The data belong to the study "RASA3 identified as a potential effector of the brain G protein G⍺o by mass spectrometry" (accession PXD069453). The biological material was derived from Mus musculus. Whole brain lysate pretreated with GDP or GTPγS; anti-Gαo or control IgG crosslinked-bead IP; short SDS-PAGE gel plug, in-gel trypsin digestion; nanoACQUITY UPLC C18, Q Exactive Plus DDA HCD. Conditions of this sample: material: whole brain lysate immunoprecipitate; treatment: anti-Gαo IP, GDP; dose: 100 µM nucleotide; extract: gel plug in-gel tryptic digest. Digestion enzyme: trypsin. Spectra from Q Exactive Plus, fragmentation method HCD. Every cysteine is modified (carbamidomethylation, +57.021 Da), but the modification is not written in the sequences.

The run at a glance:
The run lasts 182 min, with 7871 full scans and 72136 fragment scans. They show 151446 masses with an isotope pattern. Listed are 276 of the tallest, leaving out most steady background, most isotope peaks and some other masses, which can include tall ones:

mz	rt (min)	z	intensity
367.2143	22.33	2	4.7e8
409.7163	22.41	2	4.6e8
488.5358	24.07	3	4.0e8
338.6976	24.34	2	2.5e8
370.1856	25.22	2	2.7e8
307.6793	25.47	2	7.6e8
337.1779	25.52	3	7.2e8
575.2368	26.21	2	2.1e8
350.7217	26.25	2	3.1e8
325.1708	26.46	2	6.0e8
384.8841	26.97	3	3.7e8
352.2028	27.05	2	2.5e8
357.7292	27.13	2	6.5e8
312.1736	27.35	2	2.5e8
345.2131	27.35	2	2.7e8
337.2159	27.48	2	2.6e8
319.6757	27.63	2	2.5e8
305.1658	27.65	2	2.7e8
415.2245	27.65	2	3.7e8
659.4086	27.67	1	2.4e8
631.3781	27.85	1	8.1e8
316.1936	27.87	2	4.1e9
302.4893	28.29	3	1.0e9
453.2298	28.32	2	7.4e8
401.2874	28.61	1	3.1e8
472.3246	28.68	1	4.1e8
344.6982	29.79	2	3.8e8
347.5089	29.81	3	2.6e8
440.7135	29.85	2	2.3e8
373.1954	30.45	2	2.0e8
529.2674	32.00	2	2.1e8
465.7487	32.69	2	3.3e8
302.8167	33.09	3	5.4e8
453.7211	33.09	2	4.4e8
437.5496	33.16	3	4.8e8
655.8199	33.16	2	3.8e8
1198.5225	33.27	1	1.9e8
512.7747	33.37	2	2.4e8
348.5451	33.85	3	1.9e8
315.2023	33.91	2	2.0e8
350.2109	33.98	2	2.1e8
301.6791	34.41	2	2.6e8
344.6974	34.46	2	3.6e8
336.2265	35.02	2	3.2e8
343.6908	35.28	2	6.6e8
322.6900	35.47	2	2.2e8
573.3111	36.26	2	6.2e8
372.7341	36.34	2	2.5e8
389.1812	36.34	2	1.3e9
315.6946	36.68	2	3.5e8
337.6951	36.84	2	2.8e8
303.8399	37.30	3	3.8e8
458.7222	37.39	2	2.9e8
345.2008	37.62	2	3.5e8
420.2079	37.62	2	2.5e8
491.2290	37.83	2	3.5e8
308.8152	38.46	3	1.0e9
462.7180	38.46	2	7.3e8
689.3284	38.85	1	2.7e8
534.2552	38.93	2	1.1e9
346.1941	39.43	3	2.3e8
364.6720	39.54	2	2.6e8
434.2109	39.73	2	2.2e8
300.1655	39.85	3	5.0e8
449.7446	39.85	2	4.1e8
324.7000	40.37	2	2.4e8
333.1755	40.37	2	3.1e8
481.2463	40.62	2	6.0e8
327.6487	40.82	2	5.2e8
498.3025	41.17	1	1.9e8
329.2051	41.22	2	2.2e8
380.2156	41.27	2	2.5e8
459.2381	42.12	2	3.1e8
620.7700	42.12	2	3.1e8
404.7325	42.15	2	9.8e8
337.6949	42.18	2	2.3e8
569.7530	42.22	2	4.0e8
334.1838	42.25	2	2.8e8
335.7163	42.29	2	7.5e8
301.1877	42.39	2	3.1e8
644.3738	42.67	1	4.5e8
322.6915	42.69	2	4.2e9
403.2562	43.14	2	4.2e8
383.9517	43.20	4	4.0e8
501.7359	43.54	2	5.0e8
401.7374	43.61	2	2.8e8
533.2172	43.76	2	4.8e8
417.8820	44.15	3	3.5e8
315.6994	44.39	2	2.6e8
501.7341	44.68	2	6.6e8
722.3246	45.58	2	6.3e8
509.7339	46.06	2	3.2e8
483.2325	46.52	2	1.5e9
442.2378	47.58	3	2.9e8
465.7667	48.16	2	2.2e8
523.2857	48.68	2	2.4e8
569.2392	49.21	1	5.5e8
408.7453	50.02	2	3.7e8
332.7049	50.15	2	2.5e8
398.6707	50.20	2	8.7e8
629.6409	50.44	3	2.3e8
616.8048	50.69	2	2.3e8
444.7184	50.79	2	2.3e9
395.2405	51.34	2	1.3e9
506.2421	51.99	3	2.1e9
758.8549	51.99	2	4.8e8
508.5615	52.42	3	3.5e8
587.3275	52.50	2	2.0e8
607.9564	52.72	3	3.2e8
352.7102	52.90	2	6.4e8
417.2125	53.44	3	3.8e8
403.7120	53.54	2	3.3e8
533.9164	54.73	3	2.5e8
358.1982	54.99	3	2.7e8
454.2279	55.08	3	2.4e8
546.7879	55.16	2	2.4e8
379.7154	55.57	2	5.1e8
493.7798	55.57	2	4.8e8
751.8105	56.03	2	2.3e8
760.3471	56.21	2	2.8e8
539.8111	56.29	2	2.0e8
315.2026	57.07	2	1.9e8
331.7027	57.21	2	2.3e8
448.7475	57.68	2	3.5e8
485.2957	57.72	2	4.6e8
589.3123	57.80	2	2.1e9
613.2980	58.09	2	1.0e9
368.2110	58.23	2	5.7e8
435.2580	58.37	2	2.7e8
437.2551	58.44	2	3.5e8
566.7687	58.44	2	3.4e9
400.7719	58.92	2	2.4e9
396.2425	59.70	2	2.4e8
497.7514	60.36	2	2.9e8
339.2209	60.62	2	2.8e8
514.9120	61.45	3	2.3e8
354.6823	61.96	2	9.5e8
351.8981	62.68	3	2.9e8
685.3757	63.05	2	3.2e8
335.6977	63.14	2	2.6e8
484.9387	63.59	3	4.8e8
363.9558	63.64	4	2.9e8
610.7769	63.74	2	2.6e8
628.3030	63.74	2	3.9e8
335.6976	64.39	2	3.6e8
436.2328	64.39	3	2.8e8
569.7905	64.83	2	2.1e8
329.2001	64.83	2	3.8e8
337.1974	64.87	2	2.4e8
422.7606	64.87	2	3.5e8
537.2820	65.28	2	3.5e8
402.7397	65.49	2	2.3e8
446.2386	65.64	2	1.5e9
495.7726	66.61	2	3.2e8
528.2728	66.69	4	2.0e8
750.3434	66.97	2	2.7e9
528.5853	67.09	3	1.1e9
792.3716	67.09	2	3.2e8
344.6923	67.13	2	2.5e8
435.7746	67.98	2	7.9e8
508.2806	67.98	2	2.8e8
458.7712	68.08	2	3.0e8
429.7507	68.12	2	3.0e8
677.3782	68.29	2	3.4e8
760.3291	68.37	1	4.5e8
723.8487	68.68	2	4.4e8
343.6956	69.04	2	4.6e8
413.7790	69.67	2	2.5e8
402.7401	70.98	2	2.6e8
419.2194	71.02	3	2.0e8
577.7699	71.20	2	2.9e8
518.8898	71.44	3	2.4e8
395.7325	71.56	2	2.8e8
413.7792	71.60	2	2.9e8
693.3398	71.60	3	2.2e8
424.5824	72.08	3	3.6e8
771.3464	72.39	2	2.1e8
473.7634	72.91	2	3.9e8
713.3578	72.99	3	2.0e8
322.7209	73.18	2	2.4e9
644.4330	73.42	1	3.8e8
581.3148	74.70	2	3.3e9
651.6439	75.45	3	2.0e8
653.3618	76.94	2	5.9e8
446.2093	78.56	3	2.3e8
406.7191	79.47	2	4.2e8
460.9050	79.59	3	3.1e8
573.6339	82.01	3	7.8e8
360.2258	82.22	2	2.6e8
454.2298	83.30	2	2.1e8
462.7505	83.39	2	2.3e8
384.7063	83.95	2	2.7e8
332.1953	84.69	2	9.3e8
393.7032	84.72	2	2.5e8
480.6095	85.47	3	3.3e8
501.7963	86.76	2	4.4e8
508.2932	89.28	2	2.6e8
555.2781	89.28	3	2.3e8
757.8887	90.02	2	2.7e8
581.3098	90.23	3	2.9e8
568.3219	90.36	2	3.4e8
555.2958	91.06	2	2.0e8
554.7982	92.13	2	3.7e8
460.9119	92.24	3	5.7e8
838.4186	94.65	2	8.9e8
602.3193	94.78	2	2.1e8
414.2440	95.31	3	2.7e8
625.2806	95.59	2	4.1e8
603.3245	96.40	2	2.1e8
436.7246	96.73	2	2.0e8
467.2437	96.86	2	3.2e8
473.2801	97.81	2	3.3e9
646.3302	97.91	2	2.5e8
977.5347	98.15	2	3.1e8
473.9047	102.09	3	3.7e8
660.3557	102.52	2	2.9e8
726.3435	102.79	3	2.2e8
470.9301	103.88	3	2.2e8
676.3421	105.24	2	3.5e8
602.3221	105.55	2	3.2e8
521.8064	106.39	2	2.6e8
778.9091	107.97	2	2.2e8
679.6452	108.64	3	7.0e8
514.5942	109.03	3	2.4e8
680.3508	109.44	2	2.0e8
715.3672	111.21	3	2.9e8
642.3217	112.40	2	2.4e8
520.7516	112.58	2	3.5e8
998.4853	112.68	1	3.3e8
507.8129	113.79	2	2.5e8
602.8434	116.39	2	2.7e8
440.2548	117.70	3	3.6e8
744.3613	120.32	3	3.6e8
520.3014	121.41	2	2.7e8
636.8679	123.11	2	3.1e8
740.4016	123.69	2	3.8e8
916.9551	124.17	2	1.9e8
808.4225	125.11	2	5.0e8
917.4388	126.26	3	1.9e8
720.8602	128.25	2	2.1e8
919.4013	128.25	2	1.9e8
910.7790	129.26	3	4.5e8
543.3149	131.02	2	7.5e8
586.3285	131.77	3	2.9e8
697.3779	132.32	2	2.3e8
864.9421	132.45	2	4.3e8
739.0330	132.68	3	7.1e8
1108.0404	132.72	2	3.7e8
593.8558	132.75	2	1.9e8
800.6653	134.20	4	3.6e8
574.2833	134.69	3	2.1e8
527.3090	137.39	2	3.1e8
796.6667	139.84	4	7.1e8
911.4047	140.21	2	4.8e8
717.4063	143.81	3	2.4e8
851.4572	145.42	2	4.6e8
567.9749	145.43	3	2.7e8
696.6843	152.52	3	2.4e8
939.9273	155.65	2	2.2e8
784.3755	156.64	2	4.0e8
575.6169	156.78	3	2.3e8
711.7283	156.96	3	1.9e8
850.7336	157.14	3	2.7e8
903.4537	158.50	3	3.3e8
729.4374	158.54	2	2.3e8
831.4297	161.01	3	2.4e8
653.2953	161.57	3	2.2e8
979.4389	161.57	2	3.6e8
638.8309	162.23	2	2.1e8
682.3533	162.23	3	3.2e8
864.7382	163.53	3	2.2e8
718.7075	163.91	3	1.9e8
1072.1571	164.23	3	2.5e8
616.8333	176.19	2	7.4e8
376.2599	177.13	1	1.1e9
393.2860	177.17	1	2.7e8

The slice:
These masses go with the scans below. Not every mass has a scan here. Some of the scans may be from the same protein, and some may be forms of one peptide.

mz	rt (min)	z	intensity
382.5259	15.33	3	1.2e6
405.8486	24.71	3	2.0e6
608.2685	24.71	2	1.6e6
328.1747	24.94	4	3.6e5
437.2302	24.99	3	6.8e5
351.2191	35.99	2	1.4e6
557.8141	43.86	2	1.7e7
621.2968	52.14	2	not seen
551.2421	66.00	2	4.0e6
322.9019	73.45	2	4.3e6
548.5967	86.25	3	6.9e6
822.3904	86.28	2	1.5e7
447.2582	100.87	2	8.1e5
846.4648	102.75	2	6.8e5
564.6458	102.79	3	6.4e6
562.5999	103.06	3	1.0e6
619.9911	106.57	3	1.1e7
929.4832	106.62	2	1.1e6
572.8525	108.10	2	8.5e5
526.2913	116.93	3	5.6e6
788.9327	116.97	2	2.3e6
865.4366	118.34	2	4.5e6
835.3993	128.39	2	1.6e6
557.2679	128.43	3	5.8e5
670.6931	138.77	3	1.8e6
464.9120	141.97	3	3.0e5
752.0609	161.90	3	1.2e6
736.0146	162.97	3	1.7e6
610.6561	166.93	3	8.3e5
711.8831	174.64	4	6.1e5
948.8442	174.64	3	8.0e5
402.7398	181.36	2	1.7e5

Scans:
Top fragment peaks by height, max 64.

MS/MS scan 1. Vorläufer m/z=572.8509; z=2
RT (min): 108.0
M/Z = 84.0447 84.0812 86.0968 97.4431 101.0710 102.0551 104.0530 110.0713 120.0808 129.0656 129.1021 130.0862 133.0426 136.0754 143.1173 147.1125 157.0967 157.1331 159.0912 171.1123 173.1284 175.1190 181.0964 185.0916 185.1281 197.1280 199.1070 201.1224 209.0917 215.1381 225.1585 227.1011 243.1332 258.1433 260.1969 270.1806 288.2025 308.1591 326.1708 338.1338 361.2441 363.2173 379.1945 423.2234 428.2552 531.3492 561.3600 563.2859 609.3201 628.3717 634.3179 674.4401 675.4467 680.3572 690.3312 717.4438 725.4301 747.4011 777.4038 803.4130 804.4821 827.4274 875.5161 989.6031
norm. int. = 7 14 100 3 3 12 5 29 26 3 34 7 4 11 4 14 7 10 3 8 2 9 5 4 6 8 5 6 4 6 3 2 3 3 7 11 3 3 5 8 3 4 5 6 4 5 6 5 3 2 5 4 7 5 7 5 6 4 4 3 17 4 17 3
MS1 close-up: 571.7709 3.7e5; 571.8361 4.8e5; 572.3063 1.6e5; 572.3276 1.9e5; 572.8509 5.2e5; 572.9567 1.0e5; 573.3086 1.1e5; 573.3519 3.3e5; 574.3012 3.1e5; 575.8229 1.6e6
Interpreted peaks: 147.1125: y(1) +K; 260.1969: y(2) +L; 531.3492: y(5) +GTI; 717.4438: y(7) +SV; 804.4821: y(8) +S; 875.5161: y(9) +A; 157.0967: b(2) +GV; 270.1806: b(3) +I; 130.0862: y(1)-17; 129.1021: a(2); 157.1331: internal-IA-28; 185.1281: internal-IA; 197.1280: internal-TI-18; 215.1381: internal-TI; 258.1433: internal-VGT; 84.0812: imm. K-17; 86.0968: imm. L/I
Candidates, best first:
1) GVIASSVGTILK [99%]
From: CTP synthase 1 (Ctps1, P70698)

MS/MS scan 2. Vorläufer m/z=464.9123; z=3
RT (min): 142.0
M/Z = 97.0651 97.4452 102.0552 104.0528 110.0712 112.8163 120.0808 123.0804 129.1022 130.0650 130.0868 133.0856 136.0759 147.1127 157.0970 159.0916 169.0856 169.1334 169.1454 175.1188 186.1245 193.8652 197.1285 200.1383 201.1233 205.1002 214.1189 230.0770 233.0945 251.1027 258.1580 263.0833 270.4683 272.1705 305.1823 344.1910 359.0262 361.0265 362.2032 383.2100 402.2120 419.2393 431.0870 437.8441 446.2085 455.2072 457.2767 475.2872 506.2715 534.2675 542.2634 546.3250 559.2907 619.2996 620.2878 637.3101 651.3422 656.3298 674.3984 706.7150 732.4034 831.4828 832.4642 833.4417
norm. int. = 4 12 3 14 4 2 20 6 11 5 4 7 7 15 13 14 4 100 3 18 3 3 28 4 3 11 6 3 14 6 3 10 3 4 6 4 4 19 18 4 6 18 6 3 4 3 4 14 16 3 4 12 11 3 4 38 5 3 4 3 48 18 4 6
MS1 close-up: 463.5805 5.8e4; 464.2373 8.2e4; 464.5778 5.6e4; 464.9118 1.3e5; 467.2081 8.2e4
Interpreted peaks: 175.1188: y(1) +R; 419.2393: y(3) +PF; 506.2715: y(4) +S; 637.3101: y(5) +M; 833.4417: y(7) +PV; 233.0945: b(2) +TM; 446.2085: b(4) +VN; 559.2907: b(5) +L; 402.2120: y(3)-17; 619.2996: y(5)-18; 620.2878: y(5)-17; 542.2634: b(5)-17; 205.1002: a(2); 104.0528: imm. M; 120.0808: imm. F
Candidates, best first:
1) TMVNLPVMSPFR at M+1 [99%]
From: Inositol-trisphosphate 3-kinase A (Itpka, Q8R071)

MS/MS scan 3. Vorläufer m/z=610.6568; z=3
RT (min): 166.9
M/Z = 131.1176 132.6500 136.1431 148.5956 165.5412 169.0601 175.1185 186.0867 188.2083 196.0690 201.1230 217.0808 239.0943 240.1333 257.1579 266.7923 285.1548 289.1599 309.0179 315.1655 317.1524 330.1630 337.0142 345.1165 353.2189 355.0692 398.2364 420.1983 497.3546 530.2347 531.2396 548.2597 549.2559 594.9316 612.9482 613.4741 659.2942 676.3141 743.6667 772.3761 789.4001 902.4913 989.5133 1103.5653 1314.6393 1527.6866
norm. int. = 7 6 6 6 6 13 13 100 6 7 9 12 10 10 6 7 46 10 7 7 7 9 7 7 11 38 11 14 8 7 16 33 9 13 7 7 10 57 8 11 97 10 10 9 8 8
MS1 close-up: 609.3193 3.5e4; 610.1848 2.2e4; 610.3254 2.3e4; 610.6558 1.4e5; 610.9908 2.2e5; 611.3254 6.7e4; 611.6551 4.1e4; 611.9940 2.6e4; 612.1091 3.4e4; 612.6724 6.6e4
Interpreted peaks: 175.1185: y(1) +R; 289.1599: y(2) +N; 420.1983: y(3) +M; 548.2597: y(4) +Q; 676.3141: y(5) +Q; 789.4001: y(6) +L; 902.4913: y(7) +I; 989.5133: y(8) +S; 1103.5653: y(9) +N; 186.0867: b(2) +AN; 285.1548: b(3) +V; 398.2364: b(4) +I; 531.2396: y(4)-17; 659.2942: y(5)-17; 772.3761: y(6)-17; 169.0601: b(2)-17; 257.1579: a(3); 201.1230: internal-IS; 217.0808: internal-SE; 315.1655: internal-LNS; 330.1630: internal-ISE
Candidates, best first:
1) ANVISELNSILQQMNR [99%]
From: SH3 and multiple ankyrin repeat domains protein 2 (Shank2, Q80Z38)

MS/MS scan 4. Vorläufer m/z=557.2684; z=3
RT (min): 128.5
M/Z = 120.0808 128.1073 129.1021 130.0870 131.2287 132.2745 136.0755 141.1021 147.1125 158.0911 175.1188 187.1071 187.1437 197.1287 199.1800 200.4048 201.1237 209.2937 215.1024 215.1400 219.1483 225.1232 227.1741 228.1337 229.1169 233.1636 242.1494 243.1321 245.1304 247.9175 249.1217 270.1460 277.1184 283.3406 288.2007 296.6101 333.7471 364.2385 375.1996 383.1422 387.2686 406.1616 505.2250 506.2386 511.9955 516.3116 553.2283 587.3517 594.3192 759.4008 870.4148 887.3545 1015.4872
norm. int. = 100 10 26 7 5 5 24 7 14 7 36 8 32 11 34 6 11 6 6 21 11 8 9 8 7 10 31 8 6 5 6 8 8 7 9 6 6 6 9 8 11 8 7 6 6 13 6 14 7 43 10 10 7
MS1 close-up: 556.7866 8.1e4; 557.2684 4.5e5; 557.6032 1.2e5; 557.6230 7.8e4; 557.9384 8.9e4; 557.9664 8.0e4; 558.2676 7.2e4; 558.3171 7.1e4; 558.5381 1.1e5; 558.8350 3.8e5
Interpreted peaks: 175.1188: y(1) +R; 288.2007: y(2) +L; 387.2686: y(3) +V; 516.3116: y(4) +E; 587.3517: y(5) +A; 759.4008: y(7) +GD; 505.2250: b(4); 158.0911: y(1)-17; 870.4148: y(8)-17; 219.1483: a(2); 406.1616: internal-FEE; 553.2283: internal-FEEF; 120.0808: imm. F
Candidates, best first:
1) VFEEFMQGDAEVLR [99%]
From: Inositol-trisphosphate 3-kinase A (Itpka, Q8R071)

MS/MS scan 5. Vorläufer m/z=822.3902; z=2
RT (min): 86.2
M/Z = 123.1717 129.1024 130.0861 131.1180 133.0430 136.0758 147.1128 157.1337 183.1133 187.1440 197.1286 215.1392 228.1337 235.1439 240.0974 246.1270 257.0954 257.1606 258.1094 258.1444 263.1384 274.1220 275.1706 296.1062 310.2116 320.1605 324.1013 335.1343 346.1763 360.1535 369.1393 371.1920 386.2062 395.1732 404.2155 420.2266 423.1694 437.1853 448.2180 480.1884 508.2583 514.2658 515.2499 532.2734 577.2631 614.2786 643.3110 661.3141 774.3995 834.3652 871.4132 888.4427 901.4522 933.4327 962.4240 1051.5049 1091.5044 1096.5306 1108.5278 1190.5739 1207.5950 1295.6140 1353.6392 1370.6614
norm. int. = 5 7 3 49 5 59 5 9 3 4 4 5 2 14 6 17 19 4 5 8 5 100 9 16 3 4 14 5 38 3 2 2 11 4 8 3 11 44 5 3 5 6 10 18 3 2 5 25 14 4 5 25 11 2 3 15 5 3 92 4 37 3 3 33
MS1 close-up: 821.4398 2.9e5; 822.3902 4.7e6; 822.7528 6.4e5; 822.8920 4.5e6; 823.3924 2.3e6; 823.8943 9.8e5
Interpreted peaks: 147.1128: y(1) +K; 275.1706: y(2) +Q; 404.2155: y(3) +E; 532.2734: y(4) +Q; 661.3141: y(5) +E; 774.3995: y(6) +I; 888.4427: y(7) +N; 1051.5049: y(8) +Y; 1108.5278: y(9) +G; 1207.5950: y(10) +V; 1370.6614: y(11) +Y; 274.1220: b(2) +LC; 437.1853: b(3) +Y; 129.1024: y(1)-18; 130.0861: y(1)-17; 257.1606: y(2)-18; 258.1444: y(2)-17; 386.2062: y(3)-18; 514.2658: y(4)-18; 515.2499: y(4)-17; 643.3110: y(5)-18; 871.4132: y(7)-17; 1091.5044: y(9)-17; 1190.5739: y(10)-17; 1353.6392: y(11)-17; 246.1270: a(2); 228.1337: internal-NI; 235.1439: internal-YV-28; 240.0974: internal-EQ-18; 258.1094: internal-EQ; 263.1384: internal-YV; 296.1062: internal-CY-28; 320.1605: internal-YVG; 324.1013: internal-CY; 335.1343: internal-GYN; 371.1920: internal-IEQ; 423.1694: internal-CYV; 448.2180: internal-GYNI; 480.1884: internal-CYVG; 133.0430: imm. C(cam); 136.0758: imm. Y
Candidates, best first:
1) LCYVGYNIEQEQK [99%]
From: Actin-related protein 2 (Actr2, P61161)

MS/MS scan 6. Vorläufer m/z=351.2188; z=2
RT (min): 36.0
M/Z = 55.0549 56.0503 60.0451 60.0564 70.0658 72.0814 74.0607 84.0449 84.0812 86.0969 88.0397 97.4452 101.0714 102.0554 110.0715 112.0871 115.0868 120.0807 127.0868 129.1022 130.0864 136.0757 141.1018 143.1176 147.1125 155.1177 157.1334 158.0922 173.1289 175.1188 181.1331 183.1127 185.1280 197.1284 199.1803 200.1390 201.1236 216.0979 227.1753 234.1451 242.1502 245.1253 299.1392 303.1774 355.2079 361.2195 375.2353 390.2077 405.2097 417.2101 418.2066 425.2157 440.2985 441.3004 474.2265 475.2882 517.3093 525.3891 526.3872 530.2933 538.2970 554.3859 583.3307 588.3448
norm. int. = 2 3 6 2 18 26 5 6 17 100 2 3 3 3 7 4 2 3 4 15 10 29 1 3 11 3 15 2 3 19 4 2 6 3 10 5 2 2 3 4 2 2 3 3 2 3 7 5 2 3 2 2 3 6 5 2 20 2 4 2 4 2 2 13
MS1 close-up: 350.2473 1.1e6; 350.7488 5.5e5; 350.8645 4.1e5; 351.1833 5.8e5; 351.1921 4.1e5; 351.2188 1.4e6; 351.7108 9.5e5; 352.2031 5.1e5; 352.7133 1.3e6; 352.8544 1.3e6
Interpreted peaks: 175.1188: y(1) +R; 361.2195: y(3) +VS; 517.3093: y(5) +GV; 588.3448: y(6) +A; 185.1280: b(2) +LA; 242.1502: b(3) +G; 158.0922: y(1)-17; 245.1253: y(2)-17; 157.1334: a(2); 60.0451: imm. S; 72.0814: imm. V; 86.0969: imm. L/I; 112.0871: imm. R-17
Candidates, best first:
1) LAGVVSR [50%]
From: Pleckstrin homology domain-containing family G member 5 (Plekhg5, Q66T02), if the peptide is right

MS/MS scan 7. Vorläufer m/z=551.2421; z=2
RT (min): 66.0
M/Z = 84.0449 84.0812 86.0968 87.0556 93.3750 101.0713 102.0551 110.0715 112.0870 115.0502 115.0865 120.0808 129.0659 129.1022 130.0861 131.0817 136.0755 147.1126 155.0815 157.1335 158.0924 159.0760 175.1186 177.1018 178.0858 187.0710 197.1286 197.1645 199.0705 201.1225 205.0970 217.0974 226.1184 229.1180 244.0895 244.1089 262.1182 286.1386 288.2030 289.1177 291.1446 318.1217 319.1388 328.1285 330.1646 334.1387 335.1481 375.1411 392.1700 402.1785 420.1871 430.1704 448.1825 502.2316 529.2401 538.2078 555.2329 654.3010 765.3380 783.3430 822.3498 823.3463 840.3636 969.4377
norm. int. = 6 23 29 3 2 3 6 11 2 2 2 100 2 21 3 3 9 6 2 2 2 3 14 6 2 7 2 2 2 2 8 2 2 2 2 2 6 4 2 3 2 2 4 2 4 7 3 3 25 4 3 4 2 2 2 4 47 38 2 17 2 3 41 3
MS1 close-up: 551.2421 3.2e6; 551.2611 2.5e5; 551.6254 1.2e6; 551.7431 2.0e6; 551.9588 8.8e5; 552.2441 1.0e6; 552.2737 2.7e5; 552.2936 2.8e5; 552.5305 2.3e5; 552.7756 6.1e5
Interpreted peaks: 175.1186: y(1) +R; 335.1481: y(2) +C; 392.1700: y(3) +G; 555.2329: y(4) +Y; 654.3010: y(5) +V; 783.3430: y(6) +E; 840.3636: y(7) +G; 115.0502: b(2) +GG; 262.1182: b(3) +F; 319.1388: b(4) +G; 448.1825: b(5) +E; 158.0924: y(1)-17; 318.1217: y(2)-17; 375.1411: y(3)-17; 538.2078: y(4)-17; 765.3380: y(6)-18; 822.3498: y(7)-18; 244.1089: b(3)-18; 430.1704: b(5)-18; 529.2401: b(6)-18; 87.0556: a(2); 291.1446: a(4); 420.1871: a(5); 159.0760: internal-GE-28; 177.1018: internal-GF-28; 187.0710: internal-GE; 201.1225: internal-EV-28; 205.0970: internal-GF; 229.1180: internal-EV; 286.1386: internal-GEV; 334.1387: internal-FGE; 84.0449: imm. E-18; 102.0551: imm. E; 112.0870: imm. R-17; 120.0808: imm. F; 136.0755: imm. Y
Candidates, best first:
1) GGFGEVYGCR [99%]
From: Beta-adrenergic receptor kinase 1 (Grk2, Q99MK8) (or a close relative)

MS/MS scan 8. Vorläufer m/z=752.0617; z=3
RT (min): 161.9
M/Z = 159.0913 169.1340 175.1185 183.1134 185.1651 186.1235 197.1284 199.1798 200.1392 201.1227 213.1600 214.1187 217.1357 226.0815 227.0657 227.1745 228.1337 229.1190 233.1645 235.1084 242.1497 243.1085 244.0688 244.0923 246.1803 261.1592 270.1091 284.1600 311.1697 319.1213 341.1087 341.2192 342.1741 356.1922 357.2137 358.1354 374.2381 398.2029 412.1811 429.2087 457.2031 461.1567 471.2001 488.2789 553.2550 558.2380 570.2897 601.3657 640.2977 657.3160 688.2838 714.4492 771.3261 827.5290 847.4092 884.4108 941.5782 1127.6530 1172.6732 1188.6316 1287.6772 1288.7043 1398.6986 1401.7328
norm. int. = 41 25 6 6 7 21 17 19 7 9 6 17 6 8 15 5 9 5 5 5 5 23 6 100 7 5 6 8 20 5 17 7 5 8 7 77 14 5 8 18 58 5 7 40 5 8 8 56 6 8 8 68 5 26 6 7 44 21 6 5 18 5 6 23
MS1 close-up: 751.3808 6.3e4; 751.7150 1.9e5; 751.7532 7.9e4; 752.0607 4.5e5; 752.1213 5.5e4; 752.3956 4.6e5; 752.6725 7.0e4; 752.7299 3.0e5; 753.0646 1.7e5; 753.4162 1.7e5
Interpreted peaks: 246.1803: y(2) +VK; 374.2381: y(3) +Q; 488.2789: y(4) +N; 601.3657: y(5) +L; 714.4492: y(6) +L; 827.5290: y(7) +L; 941.5782: y(8) +N; 1127.6530: y(9) +W; 1287.6772: y(10) +C; 1401.7328: y(11) +N; 244.0923: b(2) +DQ; 358.1354: b(3) +N; 457.2031: b(4) +V; 570.2897: b(5) +L; 657.3160: b(6) +S; 357.2137: y(3)-17; 226.0815: b(2)-18; 227.0657: b(2)-17; 341.1087: b(3)-17; 553.2550: b(5)-17; 640.2977: b(6)-17; 429.2087: a(4); 169.1340: internal-PV-28; 183.1134: internal-LS-18; 185.1651: internal-VL-28; 186.1235: internal-NV-28; 197.1284: internal-PV; 199.1798: internal-LL-28; 200.1392: internal-NL-28; 201.1227: internal-LS; 213.1600: internal-VL; 214.1187: internal-NV; 227.1745: internal-LL; 228.1337: internal-NL; 243.1085: internal-QN; 284.1600: internal-SPV; 311.1697: internal-PVN; 341.2192: internal-NLL; 342.1741: internal-QNV; 356.1922: internal-LNQ; 398.2029: internal-SPVN; 461.1567: internal-NCW; 471.2001: internal-PVNC; 771.3261: internal-PVNCWN; 159.0913: imm. W
Candidates, best first:
1) DQNVLSPVNCWNLLLNQVK [99%]
From: SLIT-ROBO Rho GTPase-activating protein 2 (Srgap2, Q91Z67)

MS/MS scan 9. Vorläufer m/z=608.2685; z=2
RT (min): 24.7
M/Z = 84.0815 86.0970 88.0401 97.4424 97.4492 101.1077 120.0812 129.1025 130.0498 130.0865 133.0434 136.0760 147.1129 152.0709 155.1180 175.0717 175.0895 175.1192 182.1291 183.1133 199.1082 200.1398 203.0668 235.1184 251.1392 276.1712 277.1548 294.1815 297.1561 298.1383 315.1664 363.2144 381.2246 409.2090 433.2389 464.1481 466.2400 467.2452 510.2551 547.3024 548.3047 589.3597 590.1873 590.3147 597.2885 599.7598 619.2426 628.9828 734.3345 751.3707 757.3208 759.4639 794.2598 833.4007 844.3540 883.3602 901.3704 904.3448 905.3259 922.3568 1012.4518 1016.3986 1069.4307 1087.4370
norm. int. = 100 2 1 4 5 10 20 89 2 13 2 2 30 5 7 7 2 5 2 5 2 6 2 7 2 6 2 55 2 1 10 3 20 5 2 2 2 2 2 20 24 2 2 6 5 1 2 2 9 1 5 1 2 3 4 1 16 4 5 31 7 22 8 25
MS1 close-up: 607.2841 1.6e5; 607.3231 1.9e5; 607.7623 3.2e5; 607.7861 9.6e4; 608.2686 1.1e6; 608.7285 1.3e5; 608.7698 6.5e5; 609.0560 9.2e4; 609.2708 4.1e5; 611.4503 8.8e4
Interpreted peaks: 147.1129: y(1) +K; 294.1815: y(2) +F; 409.2090: y(3) +D; 510.2551: y(4) +T; 597.2885: y(5) +S; 757.3208: y(6) +C; 844.3540: y(7) +S; 901.3704: y(8) +G; 1016.3986: y(9) +D; 1087.4370: y(10) +A; 200.1398: b(2) +KA; 315.1664: b(3) +D; 922.3568: b(9); 1069.4307: b(10) +F; 129.1025: y(1)-18; 130.0865: y(1)-17; 276.1712: y(2)-18; 277.1548: y(2)-17; 883.3602: y(8)-18; 182.1291: b(2)-18; 183.1133: b(2)-17; 297.1561: b(3)-18; 298.1383: b(3)-17; 904.3448: b(9)-18; 905.3259: b(9)-17; 101.1077: a(1); 599.7598: parent-17^2; 464.1481: internal-CSTD; 84.0815: imm. K-17; 88.0401: imm. D; 120.0812: imm. F; 133.0434: imm. C(cam)
Candidates, best first:
1) KADGSCSTDFK [99%]
From: Inositol-trisphosphate 3-kinase A (Itpka, Q8R071)

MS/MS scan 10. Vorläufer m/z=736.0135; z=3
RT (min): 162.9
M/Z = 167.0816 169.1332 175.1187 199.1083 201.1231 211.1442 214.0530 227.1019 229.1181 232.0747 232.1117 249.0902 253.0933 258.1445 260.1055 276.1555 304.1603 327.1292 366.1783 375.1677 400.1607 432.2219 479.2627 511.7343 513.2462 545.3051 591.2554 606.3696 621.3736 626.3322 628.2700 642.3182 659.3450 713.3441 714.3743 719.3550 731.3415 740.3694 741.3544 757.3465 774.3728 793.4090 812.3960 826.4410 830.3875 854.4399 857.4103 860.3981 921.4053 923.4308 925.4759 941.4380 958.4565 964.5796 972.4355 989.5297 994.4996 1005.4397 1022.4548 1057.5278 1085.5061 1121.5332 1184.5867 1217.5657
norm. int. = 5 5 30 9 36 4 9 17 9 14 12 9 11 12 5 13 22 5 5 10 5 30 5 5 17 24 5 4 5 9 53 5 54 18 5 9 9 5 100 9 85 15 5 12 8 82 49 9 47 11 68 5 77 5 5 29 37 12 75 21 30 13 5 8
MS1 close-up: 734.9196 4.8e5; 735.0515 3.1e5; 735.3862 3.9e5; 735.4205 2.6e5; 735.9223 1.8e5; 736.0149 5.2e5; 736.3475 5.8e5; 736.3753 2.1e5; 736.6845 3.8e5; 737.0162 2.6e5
Interpreted peaks: 175.1187: y(1) +R; 304.1603: y(2) +E; 432.2219: y(3) +Q; 545.3051: y(4) +L; 659.3450: y(5) +N; 774.3728: y(6) +D; 921.4053: y(7) +M[Oxidation]; 1022.4548: y(8) +T; 511.7343: y(8)^2; 1121.5332: y(9) +V; 229.1181: b(2) +DI; 513.2462: b(4) +FH; 628.2700: b(5) +D; 741.3544: b(6) +L; 854.4399: b(7) +I; 925.4759: b(8) +A; 1085.5061: b(9) +C; 1184.5867: b(10) +V; 642.3182: y(5)-17; 757.3465: y(6)-17; 857.4103: y(7)-64; 958.4565: y(8)-64; 1005.4397: y(8)-17; 1057.5278: y(9)-64; 201.1231: a(2); 826.4410: a(7); 232.0747: internal-AC; 232.1117: internal-CV-28; 249.0902: internal-TM[Oxidation]; 253.0933: internal-HD; 260.1055: internal-CV; 366.1783: internal-HDL; 400.1607: internal-FHD; 479.2627: internal-HDLI
Candidates, best first:
1) DIFHDLIACVTM[Oxidation]DNLQER [99%]
From: SLIT-ROBO Rho GTPase-activating protein 2 (Srgap2, Q91Z67)

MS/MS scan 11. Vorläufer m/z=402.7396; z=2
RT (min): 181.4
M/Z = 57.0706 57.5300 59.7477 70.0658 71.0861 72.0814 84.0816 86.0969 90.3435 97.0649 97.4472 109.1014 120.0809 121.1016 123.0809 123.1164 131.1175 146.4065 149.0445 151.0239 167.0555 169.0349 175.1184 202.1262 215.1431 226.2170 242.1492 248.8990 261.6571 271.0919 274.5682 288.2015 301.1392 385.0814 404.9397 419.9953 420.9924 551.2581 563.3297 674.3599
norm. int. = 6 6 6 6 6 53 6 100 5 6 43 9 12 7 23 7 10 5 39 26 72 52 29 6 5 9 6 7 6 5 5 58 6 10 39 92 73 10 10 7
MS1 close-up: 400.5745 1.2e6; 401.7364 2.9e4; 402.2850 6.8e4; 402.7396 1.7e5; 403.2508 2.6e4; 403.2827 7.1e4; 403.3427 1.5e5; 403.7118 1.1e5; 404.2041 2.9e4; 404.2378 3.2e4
Interpreted peaks: none
Candidates, best first: none found

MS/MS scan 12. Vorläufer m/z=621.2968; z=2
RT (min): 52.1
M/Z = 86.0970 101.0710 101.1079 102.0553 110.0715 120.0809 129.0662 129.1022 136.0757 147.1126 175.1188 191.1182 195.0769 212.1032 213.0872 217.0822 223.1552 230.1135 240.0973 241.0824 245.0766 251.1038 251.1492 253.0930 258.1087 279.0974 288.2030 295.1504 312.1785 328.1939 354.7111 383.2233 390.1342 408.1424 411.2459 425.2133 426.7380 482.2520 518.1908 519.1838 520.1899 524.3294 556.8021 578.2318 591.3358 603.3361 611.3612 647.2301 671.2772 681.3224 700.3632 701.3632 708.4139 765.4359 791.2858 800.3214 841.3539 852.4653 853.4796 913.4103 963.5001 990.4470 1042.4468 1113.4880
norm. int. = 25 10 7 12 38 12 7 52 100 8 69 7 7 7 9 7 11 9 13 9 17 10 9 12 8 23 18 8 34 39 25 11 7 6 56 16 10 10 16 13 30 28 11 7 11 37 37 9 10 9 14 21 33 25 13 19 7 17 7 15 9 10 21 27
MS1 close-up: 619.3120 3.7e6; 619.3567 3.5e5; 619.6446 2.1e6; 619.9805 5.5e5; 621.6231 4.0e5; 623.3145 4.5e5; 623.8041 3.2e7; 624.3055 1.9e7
Interpreted peaks: 175.1188: y(1) +R; 425.2133: y(3) +YS; 671.2772: y(5) +MD; 800.3214: y(6) +E; 913.4103: y(7) +I; 1042.4468: y(8) +E; 1113.4880: y(9) +A; 101.1079: a(1); 86.0970: imm. L/I; 102.0553: imm. E; 136.0757: imm. Y
Candidates, best first:
1) KAEIEMDYSR [99%]
From: SLIT-ROBO Rho GTPase-activating protein 2 (Srgap2, Q91Z67)

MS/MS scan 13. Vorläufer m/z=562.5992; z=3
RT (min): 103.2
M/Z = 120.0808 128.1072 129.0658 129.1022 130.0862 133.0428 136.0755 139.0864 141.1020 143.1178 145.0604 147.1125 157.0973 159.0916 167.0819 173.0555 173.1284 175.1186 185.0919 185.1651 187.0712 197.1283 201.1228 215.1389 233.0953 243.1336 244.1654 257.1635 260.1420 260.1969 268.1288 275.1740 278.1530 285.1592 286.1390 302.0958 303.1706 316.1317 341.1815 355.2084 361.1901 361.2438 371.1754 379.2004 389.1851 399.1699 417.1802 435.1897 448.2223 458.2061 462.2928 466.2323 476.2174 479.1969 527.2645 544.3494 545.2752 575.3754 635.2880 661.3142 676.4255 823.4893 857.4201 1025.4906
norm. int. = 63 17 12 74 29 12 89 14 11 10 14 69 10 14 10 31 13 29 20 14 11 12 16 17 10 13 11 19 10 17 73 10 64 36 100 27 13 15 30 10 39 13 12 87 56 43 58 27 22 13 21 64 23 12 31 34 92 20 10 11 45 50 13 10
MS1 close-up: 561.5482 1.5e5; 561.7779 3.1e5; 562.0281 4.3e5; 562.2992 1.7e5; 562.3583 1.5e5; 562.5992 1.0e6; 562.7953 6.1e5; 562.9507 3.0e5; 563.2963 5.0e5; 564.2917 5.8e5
Interpreted peaks: 147.1125: y(1) +K; 275.1740: y(2) +Q; 661.3142: y(5) +EQE; 316.1317: b(2) +[Acetyl]-LC; 479.1969: b(3) +Y; 635.2880: b(5) +VG; 1025.4906: b(8) +YNI; 129.1022: y(1)-18; 130.0862: y(1)-17; 257.1635: y(2)-18; 128.1072: a(1); 133.0428: imm. C(cam); 136.0755: imm. Y
Candidates, best first:
1) [Acetyl]-LCYVGYNIEQEQK [40%]
From: Actin-related protein 2 (Actr2, P61161), if the peptide is right

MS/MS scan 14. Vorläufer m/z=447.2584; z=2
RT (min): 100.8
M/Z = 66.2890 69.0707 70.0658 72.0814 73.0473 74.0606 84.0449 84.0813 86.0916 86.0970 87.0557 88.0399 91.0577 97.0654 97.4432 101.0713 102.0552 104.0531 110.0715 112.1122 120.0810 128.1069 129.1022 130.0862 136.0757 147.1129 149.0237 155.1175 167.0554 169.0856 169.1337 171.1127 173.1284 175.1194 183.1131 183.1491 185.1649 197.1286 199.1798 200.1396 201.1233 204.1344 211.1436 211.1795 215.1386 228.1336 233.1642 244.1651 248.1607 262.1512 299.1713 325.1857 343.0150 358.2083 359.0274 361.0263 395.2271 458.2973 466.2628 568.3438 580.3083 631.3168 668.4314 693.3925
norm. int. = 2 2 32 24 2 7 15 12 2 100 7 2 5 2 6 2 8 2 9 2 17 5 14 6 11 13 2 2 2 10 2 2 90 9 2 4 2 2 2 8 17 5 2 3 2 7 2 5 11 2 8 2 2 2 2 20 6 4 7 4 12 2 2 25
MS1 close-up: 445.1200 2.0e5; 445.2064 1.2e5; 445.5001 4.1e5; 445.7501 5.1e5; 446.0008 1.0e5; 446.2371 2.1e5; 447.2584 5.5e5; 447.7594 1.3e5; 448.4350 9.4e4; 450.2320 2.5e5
Interpreted peaks: 147.1129: y(1) +K; 248.1607: y(2) +T; 395.2271: y(3) +F; 466.2628: y(4) +A; 580.3083: y(5) +N; 693.3925: y(6) +L; 201.1233: b(2) +SL; 129.1022: y(1)-18; 130.0862: y(1)-17; 183.1131: b(2)-18; 173.1284: a(2); 200.1396: internal-LN-28; 228.1336: internal-LN; 299.1713: internal-LNA; 74.0606: imm. T; 84.0813: imm. K-17; 86.0970: imm. L/I; 87.0557: imm. N; 120.0810: imm. F
Candidates, best first:
1) SLLNAFTK [99%]
From: SH3 and multiple ankyrin repeat domains protein 2 (Shank2, Q80Z38)

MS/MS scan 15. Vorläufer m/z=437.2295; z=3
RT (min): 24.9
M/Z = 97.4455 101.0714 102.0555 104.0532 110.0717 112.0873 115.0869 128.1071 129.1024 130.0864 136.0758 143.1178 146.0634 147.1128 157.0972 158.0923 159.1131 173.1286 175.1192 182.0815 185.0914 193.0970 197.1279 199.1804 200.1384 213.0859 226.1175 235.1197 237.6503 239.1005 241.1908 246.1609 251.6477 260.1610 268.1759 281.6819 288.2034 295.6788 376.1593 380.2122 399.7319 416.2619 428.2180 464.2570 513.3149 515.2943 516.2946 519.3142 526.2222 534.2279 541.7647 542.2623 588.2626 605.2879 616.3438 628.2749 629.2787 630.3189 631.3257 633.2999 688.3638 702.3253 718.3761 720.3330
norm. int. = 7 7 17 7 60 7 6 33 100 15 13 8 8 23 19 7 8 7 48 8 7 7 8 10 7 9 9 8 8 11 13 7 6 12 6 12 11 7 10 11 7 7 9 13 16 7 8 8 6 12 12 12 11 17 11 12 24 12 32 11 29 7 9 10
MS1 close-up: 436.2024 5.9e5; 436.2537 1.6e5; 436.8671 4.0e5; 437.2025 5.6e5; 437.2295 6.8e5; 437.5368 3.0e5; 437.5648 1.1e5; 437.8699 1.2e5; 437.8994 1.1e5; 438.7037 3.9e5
Interpreted peaks: 182.0815: y(1) +Y; 239.1005: y(2) +G; 376.1593: y(3) +H; 534.2279: y(5) +GT; 633.2999: y(6) +V; 720.3330: y(7) +S; 519.3142: b(4); 260.1610: b(4)^2; 295.6788: b(5)^2 +A; 702.3253: y(7)-18; 268.1759: b(2)-17; 251.6477: b(4)-17^2; 380.2122: b(7)-17^2; 110.0717: imm. H; 112.0873: imm. R-17; 136.0758: imm. Y
Candidates, best first:
1) KRPHASVGTHGY [99%]
From: Beta-adrenergic receptor kinase 1 (Grk2, Q99MK8)

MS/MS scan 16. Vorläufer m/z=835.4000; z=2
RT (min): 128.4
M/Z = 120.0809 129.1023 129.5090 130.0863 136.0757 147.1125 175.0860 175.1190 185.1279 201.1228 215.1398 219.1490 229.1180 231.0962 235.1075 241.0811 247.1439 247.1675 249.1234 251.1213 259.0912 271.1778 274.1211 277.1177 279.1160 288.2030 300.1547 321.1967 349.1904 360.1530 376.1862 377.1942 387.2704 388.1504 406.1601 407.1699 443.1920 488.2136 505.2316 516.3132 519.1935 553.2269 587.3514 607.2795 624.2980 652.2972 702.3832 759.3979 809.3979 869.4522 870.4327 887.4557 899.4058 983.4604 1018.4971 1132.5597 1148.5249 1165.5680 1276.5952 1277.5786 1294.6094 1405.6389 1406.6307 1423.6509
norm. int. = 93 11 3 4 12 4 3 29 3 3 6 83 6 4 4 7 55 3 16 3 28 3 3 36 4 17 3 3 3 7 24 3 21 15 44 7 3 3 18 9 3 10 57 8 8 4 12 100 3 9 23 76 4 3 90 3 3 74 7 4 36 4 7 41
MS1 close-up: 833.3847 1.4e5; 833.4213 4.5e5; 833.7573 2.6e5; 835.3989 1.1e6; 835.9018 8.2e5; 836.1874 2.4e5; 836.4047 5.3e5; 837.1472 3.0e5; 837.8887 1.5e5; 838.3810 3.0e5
The same neutral mass as scan 4, in a different charge state and at about the same time. Shared peaks include that scan's b(4), y(1), y(2), y(3), y(4), y(5) and y(7).
Interpreted peaks: 175.1190: y(1) +R; 288.2030: y(2) +L; 387.2704: y(3) +V; 516.3132: y(4) +E; 587.3514: y(5) +A; 702.3832: y(6) +D; 759.3979: y(7) +G; 887.4557: y(8) +Q; 1018.4971: y(9) +M; 1165.5680: y(10) +F; 1294.6094: y(11) +E; 1423.6509: y(12) +E; 247.1439: b(2) +VF; 376.1862: b(3) +E; 505.2316: b(4) +E; 652.2972: b(5) +F; 271.1778: y(2)-17; 869.4522: y(8)-18; 870.4327: y(8)-17; 1276.5952: y(11)-18; 1277.5786: y(11)-17; 1405.6389: y(12)-18; 1406.6307: y(12)-17; 219.1490: a(2); 624.2980: a(5); 201.1228: internal-EV-28; 229.1180: internal-EV; 231.0962: internal-EE-28; 241.0811: internal-EE-18; 249.1234: internal-FE-28; 251.1213: internal-FM-28; 259.0912: internal-EE; 277.1177: internal-FE; 279.1160: internal-FM; 300.1547: internal-AEV; 388.1504: internal-FEE-18; 406.1601: internal-FEE; 553.2269: internal-FEEF; 120.0809: imm. F
Candidates, best first:
1) VFEEFMQGDAEVLR [99%]
From: Inositol-trisphosphate 3-kinase A (Itpka, Q8R071)

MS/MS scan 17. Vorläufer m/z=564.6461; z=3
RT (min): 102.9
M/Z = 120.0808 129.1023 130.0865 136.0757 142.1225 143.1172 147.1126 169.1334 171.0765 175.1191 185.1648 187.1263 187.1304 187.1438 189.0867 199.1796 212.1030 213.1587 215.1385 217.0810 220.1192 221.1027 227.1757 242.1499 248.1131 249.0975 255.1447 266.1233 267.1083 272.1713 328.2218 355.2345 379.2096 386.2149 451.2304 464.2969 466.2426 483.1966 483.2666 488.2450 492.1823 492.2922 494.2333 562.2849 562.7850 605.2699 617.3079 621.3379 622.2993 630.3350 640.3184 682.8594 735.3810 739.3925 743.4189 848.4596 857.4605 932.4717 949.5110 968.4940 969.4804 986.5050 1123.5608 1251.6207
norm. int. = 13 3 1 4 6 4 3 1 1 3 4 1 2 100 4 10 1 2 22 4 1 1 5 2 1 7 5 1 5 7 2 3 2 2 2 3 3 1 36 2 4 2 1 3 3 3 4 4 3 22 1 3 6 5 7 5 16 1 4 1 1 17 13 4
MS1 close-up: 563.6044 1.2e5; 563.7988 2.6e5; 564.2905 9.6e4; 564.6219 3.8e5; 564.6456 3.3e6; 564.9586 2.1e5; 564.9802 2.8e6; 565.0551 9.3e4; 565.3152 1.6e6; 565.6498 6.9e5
Interpreted peaks: 175.1191: y(1) +R; 272.1713: y(2) +P; 386.2149: y(3) +N; 483.2666: y(4) +P; 630.3350: y(5) +F; 743.4189: y(6) +I; 857.4605: y(7) +N; 986.5050: y(8) +E; 1123.5608: y(9) +H; 562.2849: y(9)^2; 1251.6207: y(10) +Q; 682.8594: y(11)^2 +I; 739.3925: y(12)^2 +I; 215.1385: b(2) +TI; 328.2218: b(3) +I; 949.5110: b(8); 255.1447: y(2)-17; 466.2426: y(4)-17; 968.4940: y(8)-18; 969.4804: y(8)-17; 617.3079: y(10)-18^2; 187.1438: a(2); 199.1796: internal-II-28; 212.1030: internal-PN; 227.1757: internal-II; 242.1499: internal-IQ; 249.0975: internal-HE-18; 266.1233: internal-QH; 267.1083: internal-HE; 355.2345: internal-IIQ; 379.2096: internal-IQH; 492.2922: internal-IIQH; 494.2333: internal-HENI; 120.0808: imm. F; 562.7850: y(9)^2 13C
Candidates, best first:
1) TIIIQHENIFPNPR [99%]
From: SLIT-ROBO Rho GTPase-activating protein 2 (Srgap2, Q91Z67)

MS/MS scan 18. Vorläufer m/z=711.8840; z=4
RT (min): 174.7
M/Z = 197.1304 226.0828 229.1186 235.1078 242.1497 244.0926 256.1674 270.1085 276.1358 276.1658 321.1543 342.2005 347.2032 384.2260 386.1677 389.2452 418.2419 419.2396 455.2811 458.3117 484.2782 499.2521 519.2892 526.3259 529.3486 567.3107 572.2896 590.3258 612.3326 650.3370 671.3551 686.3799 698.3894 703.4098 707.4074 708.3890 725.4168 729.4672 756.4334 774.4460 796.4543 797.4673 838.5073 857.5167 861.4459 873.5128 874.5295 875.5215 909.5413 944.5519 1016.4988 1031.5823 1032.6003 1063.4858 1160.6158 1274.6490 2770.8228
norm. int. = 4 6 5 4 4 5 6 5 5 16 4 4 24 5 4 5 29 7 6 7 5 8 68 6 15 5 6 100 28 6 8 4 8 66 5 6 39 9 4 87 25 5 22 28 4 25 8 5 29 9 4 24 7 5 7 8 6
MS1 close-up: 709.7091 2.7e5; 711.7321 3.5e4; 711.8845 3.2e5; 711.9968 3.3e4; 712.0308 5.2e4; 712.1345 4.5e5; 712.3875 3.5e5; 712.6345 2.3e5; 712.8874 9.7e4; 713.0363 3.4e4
Interpreted peaks: 276.1658: y(2) +TR; 347.2032: y(3) +A; 418.2419: y(4) +A; 519.2892: y(5) +T; 590.3258: y(6) +A; 703.4098: y(7) +L; 774.4460: y(8) +A; 873.5128: y(9) +V; 944.5519: y(10) +A; 1031.5823: y(11) +S; 1160.6158: y(12) +E; 1274.6490: y(13) +N; 256.1674: b(3) +IAA; 384.2260: b(4) +Q; 499.2521: b(5) +D; 612.3326: b(6) +L; 725.4168: b(7) +L; 838.5073: b(8) +L; 909.5413: b(9) +A; 686.3799: y(7)-17; 756.4334: y(8)-18; 707.4074: b(7)-18; 708.3890: b(7)-17; 229.1186: internal-DL; 242.1497: internal-AVA; 244.0926: internal-QD; 276.1358: internal-FQ; 342.2005: internal-DLL; 386.1677: internal-AAQD
Candidates, best first:
1) IAAQDLLLAVATDFQNESAVALATAATR [99%]
From: Importin-9 (Ipo9, Q91YE6)

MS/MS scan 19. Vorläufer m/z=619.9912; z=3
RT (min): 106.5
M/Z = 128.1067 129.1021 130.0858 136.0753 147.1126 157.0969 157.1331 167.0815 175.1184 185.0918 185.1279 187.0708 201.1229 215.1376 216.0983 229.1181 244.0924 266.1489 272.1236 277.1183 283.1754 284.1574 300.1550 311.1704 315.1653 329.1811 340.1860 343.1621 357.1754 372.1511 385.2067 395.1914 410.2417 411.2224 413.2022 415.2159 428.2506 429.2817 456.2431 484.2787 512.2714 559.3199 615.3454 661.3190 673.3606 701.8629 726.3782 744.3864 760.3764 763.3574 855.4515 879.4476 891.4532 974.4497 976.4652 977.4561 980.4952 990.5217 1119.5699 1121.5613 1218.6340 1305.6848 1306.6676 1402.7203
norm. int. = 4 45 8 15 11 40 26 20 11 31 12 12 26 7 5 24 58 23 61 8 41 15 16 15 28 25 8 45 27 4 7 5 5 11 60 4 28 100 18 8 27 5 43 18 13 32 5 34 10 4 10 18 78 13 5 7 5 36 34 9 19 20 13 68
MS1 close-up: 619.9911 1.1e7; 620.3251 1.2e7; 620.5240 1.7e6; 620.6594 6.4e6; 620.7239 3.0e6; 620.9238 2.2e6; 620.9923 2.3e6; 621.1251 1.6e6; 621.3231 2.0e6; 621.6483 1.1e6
Interpreted peaks: 147.1126: y(1) +K; 429.2817: y(4) +PGK; 615.3454: y(6) +GE; 744.3864: y(7) +E; 891.4532: y(8) +F; 990.5217: y(9) +V; 1119.5699: y(10) +E; 1218.6340: y(11) +V; 1402.7203: y(13) +PS; 701.8629: y(13)^2; 157.0969: b(2) +VG; 272.1236: b(3) +D; 343.1621: b(4) +A; 456.2431: b(5) +I; 130.0858: y(1)-17; 726.3782: y(7)-18; 129.1021: a(2); 315.1653: a(4); 428.2506: a(5); 157.1331: internal-AI-28; 167.0815: internal-PS-18; 185.0918: internal-PS; 185.1279: internal-AI; 187.0708: internal-DA; 201.1229: internal-VE-28; 229.1181: internal-VE; 244.0924: internal-GDA; 266.1489: internal-PSV-18; 277.1183: internal-FE; 283.1754: internal-PGK; 284.1574: internal-PSV; 300.1550: internal-DAI; 357.1754: internal-GDAI; 413.2022: internal-PSVE; 415.2159: internal-SVEV; 512.2714: internal-PSVEV
Candidates, best first:
1) VGDAIPSVEVFEGEPGKK [99%]
From: Peroxiredoxin-5, mitochondrial (Prdx5, P99029)

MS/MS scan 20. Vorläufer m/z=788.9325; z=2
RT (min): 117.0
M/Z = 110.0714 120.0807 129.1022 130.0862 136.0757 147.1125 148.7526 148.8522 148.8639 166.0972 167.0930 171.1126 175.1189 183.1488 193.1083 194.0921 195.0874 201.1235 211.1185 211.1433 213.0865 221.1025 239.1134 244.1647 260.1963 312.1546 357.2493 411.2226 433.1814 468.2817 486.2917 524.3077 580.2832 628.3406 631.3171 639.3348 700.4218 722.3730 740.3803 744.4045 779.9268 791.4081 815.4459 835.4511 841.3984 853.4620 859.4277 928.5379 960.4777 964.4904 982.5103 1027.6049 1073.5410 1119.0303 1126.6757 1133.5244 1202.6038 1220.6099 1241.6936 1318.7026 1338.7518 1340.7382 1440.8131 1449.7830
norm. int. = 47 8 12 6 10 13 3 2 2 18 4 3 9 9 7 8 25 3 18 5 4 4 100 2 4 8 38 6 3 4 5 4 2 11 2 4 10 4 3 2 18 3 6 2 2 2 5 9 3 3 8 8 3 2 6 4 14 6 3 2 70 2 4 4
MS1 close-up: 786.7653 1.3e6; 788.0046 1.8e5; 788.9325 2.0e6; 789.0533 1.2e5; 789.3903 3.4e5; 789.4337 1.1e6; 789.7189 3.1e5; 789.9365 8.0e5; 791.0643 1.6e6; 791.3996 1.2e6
Interpreted peaks: 147.1125: y(1) +K; 260.1963: y(2) +L; 357.2493: y(3) +P; 486.2917: y(4) +E; 700.4218: y(6) +TL; 815.4459: y(7) +D; 928.5379: y(8) +L; 1027.6049: y(9) +V; 1126.6757: y(10) +V; 1241.6936: y(11) +D; 1338.7518: y(12) +P; 239.1134: b(2) +HT; 1220.6099: b(11); 129.1022: y(1)-18; 130.0862: y(1)-17; 468.2817: y(4)-18; 221.1025: b(2)-18; 433.1814: b(4)-18; 631.3171: b(6)-18; 744.4045: b(7)-18; 859.4277: b(8)-18; 960.4777: b(9)-18; 1202.6038: b(11)-18; 211.1185: a(2); 779.9268: parent-18^2; 183.1488: internal-PL-28; 211.1433: internal-PL; 213.0865: internal-PD; 312.1546: internal-PDV; 411.2226: internal-PDVV; 524.3077: internal-PDVVL; 639.3348: internal-PDVVLD; 110.0714: imm. H
Candidates, best first:
1) HTPDVVLDTLEPLK [99%]
From: SLIT-ROBO Rho GTPase-activating protein 2 (Srgap2, Q91Z67)

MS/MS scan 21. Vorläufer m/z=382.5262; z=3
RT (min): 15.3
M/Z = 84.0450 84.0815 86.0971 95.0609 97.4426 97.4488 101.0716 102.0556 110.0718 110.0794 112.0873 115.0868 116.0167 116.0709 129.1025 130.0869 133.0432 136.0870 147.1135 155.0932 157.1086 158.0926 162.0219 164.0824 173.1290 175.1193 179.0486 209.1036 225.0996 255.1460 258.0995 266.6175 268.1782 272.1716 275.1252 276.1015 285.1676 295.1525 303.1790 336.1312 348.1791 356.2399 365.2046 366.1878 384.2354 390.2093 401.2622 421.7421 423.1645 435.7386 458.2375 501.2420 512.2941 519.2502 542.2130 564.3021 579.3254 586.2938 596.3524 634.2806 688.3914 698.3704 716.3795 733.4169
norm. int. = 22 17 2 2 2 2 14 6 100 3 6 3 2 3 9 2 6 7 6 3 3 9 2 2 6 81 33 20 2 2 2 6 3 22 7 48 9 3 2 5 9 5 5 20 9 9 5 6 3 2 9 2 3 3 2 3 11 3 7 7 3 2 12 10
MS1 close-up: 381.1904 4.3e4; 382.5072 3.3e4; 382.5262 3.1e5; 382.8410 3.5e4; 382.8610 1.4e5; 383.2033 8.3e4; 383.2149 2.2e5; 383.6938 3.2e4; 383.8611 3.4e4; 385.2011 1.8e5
Interpreted peaks: 175.1193: y(1) +R; 303.1790: y(2) +Q; 390.2093: y(3) +S; 519.2502: y(4) +E; 634.2806: y(5) +D; 285.1676: b(2) +RQ; 384.2354: b(3) +V; 512.2941: b(4) +Q; 157.1086: y(1)-18; 158.0926: y(1)-17; 501.2420: y(4)-18; 356.2399: a(3); 84.0450: imm. E-18; 101.0716: imm. Q; 102.0556: imm. E; 112.0873: imm. R-17
Candidates, best first:
1) RQVQDESQR [99%]
From: Plectin (Plec, Q9QXS1)

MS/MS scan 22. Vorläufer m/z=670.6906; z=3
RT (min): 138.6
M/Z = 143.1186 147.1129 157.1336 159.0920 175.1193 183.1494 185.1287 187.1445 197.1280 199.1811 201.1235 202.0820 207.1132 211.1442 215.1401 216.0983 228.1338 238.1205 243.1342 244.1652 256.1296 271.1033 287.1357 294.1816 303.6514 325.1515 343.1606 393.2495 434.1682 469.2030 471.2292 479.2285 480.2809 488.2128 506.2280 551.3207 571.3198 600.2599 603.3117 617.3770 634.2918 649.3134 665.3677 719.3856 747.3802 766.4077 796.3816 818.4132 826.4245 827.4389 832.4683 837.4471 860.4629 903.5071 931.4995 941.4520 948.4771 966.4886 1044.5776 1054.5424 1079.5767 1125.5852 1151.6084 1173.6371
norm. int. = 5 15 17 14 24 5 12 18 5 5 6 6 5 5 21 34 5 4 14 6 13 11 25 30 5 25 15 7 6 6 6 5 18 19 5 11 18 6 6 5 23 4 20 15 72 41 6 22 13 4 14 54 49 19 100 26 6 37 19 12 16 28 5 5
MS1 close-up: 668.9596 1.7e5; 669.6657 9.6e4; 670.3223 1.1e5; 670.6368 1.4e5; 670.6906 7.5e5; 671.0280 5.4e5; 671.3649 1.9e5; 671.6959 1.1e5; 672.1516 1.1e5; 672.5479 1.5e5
Interpreted peaks: 147.1129: y(1) +K; 294.1816: y(2) +F; 393.2495: y(3) +V; 197.1280: y(3)^2; 480.2809: y(4) +S; 551.3207: y(5) +A; 665.3677: y(6) +N; 766.4077: y(7) +T; 837.4471: y(8) +A; 966.4886: y(9) +E; 1079.5767: y(10) +L; 471.2292: b(4); 634.2918: b(5) +Y; 747.3802: b(6) +L; 860.4629: b(7) +L; 931.4995: b(8) +A; 1044.5776: b(9) +L; 1173.6371: b(10) +E; 948.4771: y(9)-18; 826.4245: y(15)-17^2; 719.3856: a(6); 832.4683: a(7); 903.5071: a(8); 157.1336: internal-LA-28; 185.1287: internal-LA; 215.1401: internal-LE-28; 216.0983: internal-TN; 243.1342: internal-LE; 287.1357: internal-ATN
Candidates, best first:
1) ARNEYLLALEATNASVFK [99%]
From: SLIT-ROBO Rho GTPase-activating protein 2 (Srgap2, Q91Z67)

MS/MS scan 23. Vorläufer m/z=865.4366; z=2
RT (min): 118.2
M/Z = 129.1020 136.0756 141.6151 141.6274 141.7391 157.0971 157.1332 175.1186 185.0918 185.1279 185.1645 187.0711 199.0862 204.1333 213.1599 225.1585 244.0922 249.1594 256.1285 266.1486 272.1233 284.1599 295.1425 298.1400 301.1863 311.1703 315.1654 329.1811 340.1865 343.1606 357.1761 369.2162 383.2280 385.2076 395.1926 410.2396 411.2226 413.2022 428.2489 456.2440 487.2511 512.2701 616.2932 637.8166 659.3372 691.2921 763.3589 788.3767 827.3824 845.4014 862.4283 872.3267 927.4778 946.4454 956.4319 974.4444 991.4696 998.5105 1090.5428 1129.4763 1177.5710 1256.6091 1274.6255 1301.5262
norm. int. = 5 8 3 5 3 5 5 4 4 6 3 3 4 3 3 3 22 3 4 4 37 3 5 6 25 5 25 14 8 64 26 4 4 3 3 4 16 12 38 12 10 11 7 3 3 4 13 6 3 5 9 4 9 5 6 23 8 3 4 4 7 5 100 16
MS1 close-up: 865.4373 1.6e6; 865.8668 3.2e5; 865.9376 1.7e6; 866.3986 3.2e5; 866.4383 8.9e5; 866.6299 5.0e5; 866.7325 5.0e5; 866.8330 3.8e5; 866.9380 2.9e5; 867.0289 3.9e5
Relative to scan 19, the neutral mass is about 128.09 Da lighter. Recurring here: that scan's b(2), b(3), b(4) and b(5). Shifted by that mass: scan 19's y(4) to 301.1863 (y(3) here), y(6) to 487.2511 (y(5) here), y(7) to 616.2932 (y(6) here), y(8) to 763.3589 (y(7) here), y(9) to 862.4283 (y(8) here).
Interpreted peaks: 204.1333: y(2) +GK; 301.1863: y(3) +P; 487.2511: y(5) +GE; 616.2932: y(6) +E; 763.3589: y(7) +F; 862.4283: y(8) +V; 991.4696: y(9) +E; 1090.5428: y(10) +V; 1177.5710: y(11) +S; 1274.6255: y(12) +P; 637.8166: y(12)^2; 157.0971: b(2) +VG; 272.1233: b(3) +D; 343.1606: b(4) +A; 456.2440: b(5) +I; 284.1599: y(3)-17; 413.2022: y(4)-17; 845.4014: y(8)-17; 974.4444: y(9)-17; 1256.6091: y(12)-18; 129.1020: a(2); 315.1654: a(4); 428.2489: a(5); 157.1332: internal-AI-28; 185.0918: internal-PS; 185.1279: internal-AI; 187.0711: internal-DA; 244.0922: internal-GDA; 357.1761: internal-GDAI; 512.2701: internal-PSVEV; 659.3372: internal-PSVEVF
Candidates, best first:
1) VGDAIPSVEVFEGEPGK [99%]
From: Peroxiredoxin-5, mitochondrial (Prdx5, P99029)

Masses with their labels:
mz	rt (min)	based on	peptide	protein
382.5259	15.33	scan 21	RQVQDESQR	Plec
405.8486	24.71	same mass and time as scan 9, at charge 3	KADGSCSTDFK	Itpka
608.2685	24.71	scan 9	KADGSCSTDFK	Itpka
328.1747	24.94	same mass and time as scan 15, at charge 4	KRPHASVGTHGY	Grk2
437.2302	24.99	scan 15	KRPHASVGTHGY	Grk2
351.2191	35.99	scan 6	LAGVVSR (only a guess)	Plekhg5, if the peptide is right
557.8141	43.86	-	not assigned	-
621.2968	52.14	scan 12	KAEIEMDYSR	Srgap2
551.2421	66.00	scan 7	GGFGEVYGCR	Grk2 (or a close relative)
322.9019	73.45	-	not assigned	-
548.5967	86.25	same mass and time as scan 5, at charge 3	LCYVGYNIEQEQK	Actr2
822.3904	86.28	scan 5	LCYVGYNIEQEQK	Actr2
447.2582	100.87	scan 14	SLLNAFTK	Shank2
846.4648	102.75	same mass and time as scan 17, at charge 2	TIIIQHENIFPNPR	Srgap2
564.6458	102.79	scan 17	TIIIQHENIFPNPR	Srgap2
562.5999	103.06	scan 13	[Acetyl]-LCYVGYNIEQEQK (only a guess)	Actr2, if the peptide is right
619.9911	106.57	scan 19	VGDAIPSVEVFEGEPGKK	Prdx5
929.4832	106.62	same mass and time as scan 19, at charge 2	VGDAIPSVEVFEGEPGKK	Prdx5
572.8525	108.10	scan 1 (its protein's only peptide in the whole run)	GVIASSVGTILK	Ctps1 (rests on one peptide)
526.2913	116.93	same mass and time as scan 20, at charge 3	HTPDVVLDTLEPLK	Srgap2
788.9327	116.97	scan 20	HTPDVVLDTLEPLK	Srgap2
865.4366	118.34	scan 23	VGDAIPSVEVFEGEPGK	Prdx5
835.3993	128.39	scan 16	VFEEFMQGDAEVLR	Itpka
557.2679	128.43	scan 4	VFEEFMQGDAEVLR	Itpka
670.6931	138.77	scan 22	ARNEYLLALEATNASVFK	Srgap2
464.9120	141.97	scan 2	TMVNLPVMSPFR at M+1	Itpka
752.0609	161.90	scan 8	DQNVLSPVNCWNLLLNQVK	Srgap2
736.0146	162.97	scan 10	DIFHDLIACVTM[Oxidation]DNLQER	Srgap2
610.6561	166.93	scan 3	ANVISELNSILQQMNR	Shank2
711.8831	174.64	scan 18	IAAQDLLLAVATDFQNESAVALATAATR	Ipo9
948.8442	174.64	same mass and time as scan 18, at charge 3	IAAQDLLLAVATDFQNESAVALATAATR	Ipo9
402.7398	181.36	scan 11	not assigned	-

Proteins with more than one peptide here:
- Scans 2, 4, 9 and 16: 3 peptides of Inositol-trisphosphate 3-kinase A (Itpka, Q8R071). These scans cover residues 170-181, 335-345 and 356-369 of its 459 residues.
- Scans 3 and 14: 2 peptides of SH3 and multiple ankyrin repeat domains protein 2 (Shank2, Q80Z38). These scans cover residues 3-10 and 1246-1261 of its 1476 residues.
- Scans 7 and 15: 2 peptides of Beta-adrenergic receptor kinase 1 (Grk2, Q99MK8). These scans cover residues 200-209 and 345-356 of its 689 residues. 1 of the peptides could also come from a close relative.
- Scans 8, 10, 12, 17, 20 and 22: 6 peptides of SLIT-ROBO Rho GTPase-activating protein 2 (Srgap2, Q91Z67). These scans cover residues 56-65, 89-107, 249-266, 580-597, 670-683 and 968-981 of its 1071 residues.
- Scans 19 and 23: 2 peptides of Peroxiredoxin-5, mitochondrial (Prdx5, P99029). These scans cover residues 54-71 of its 210 residues.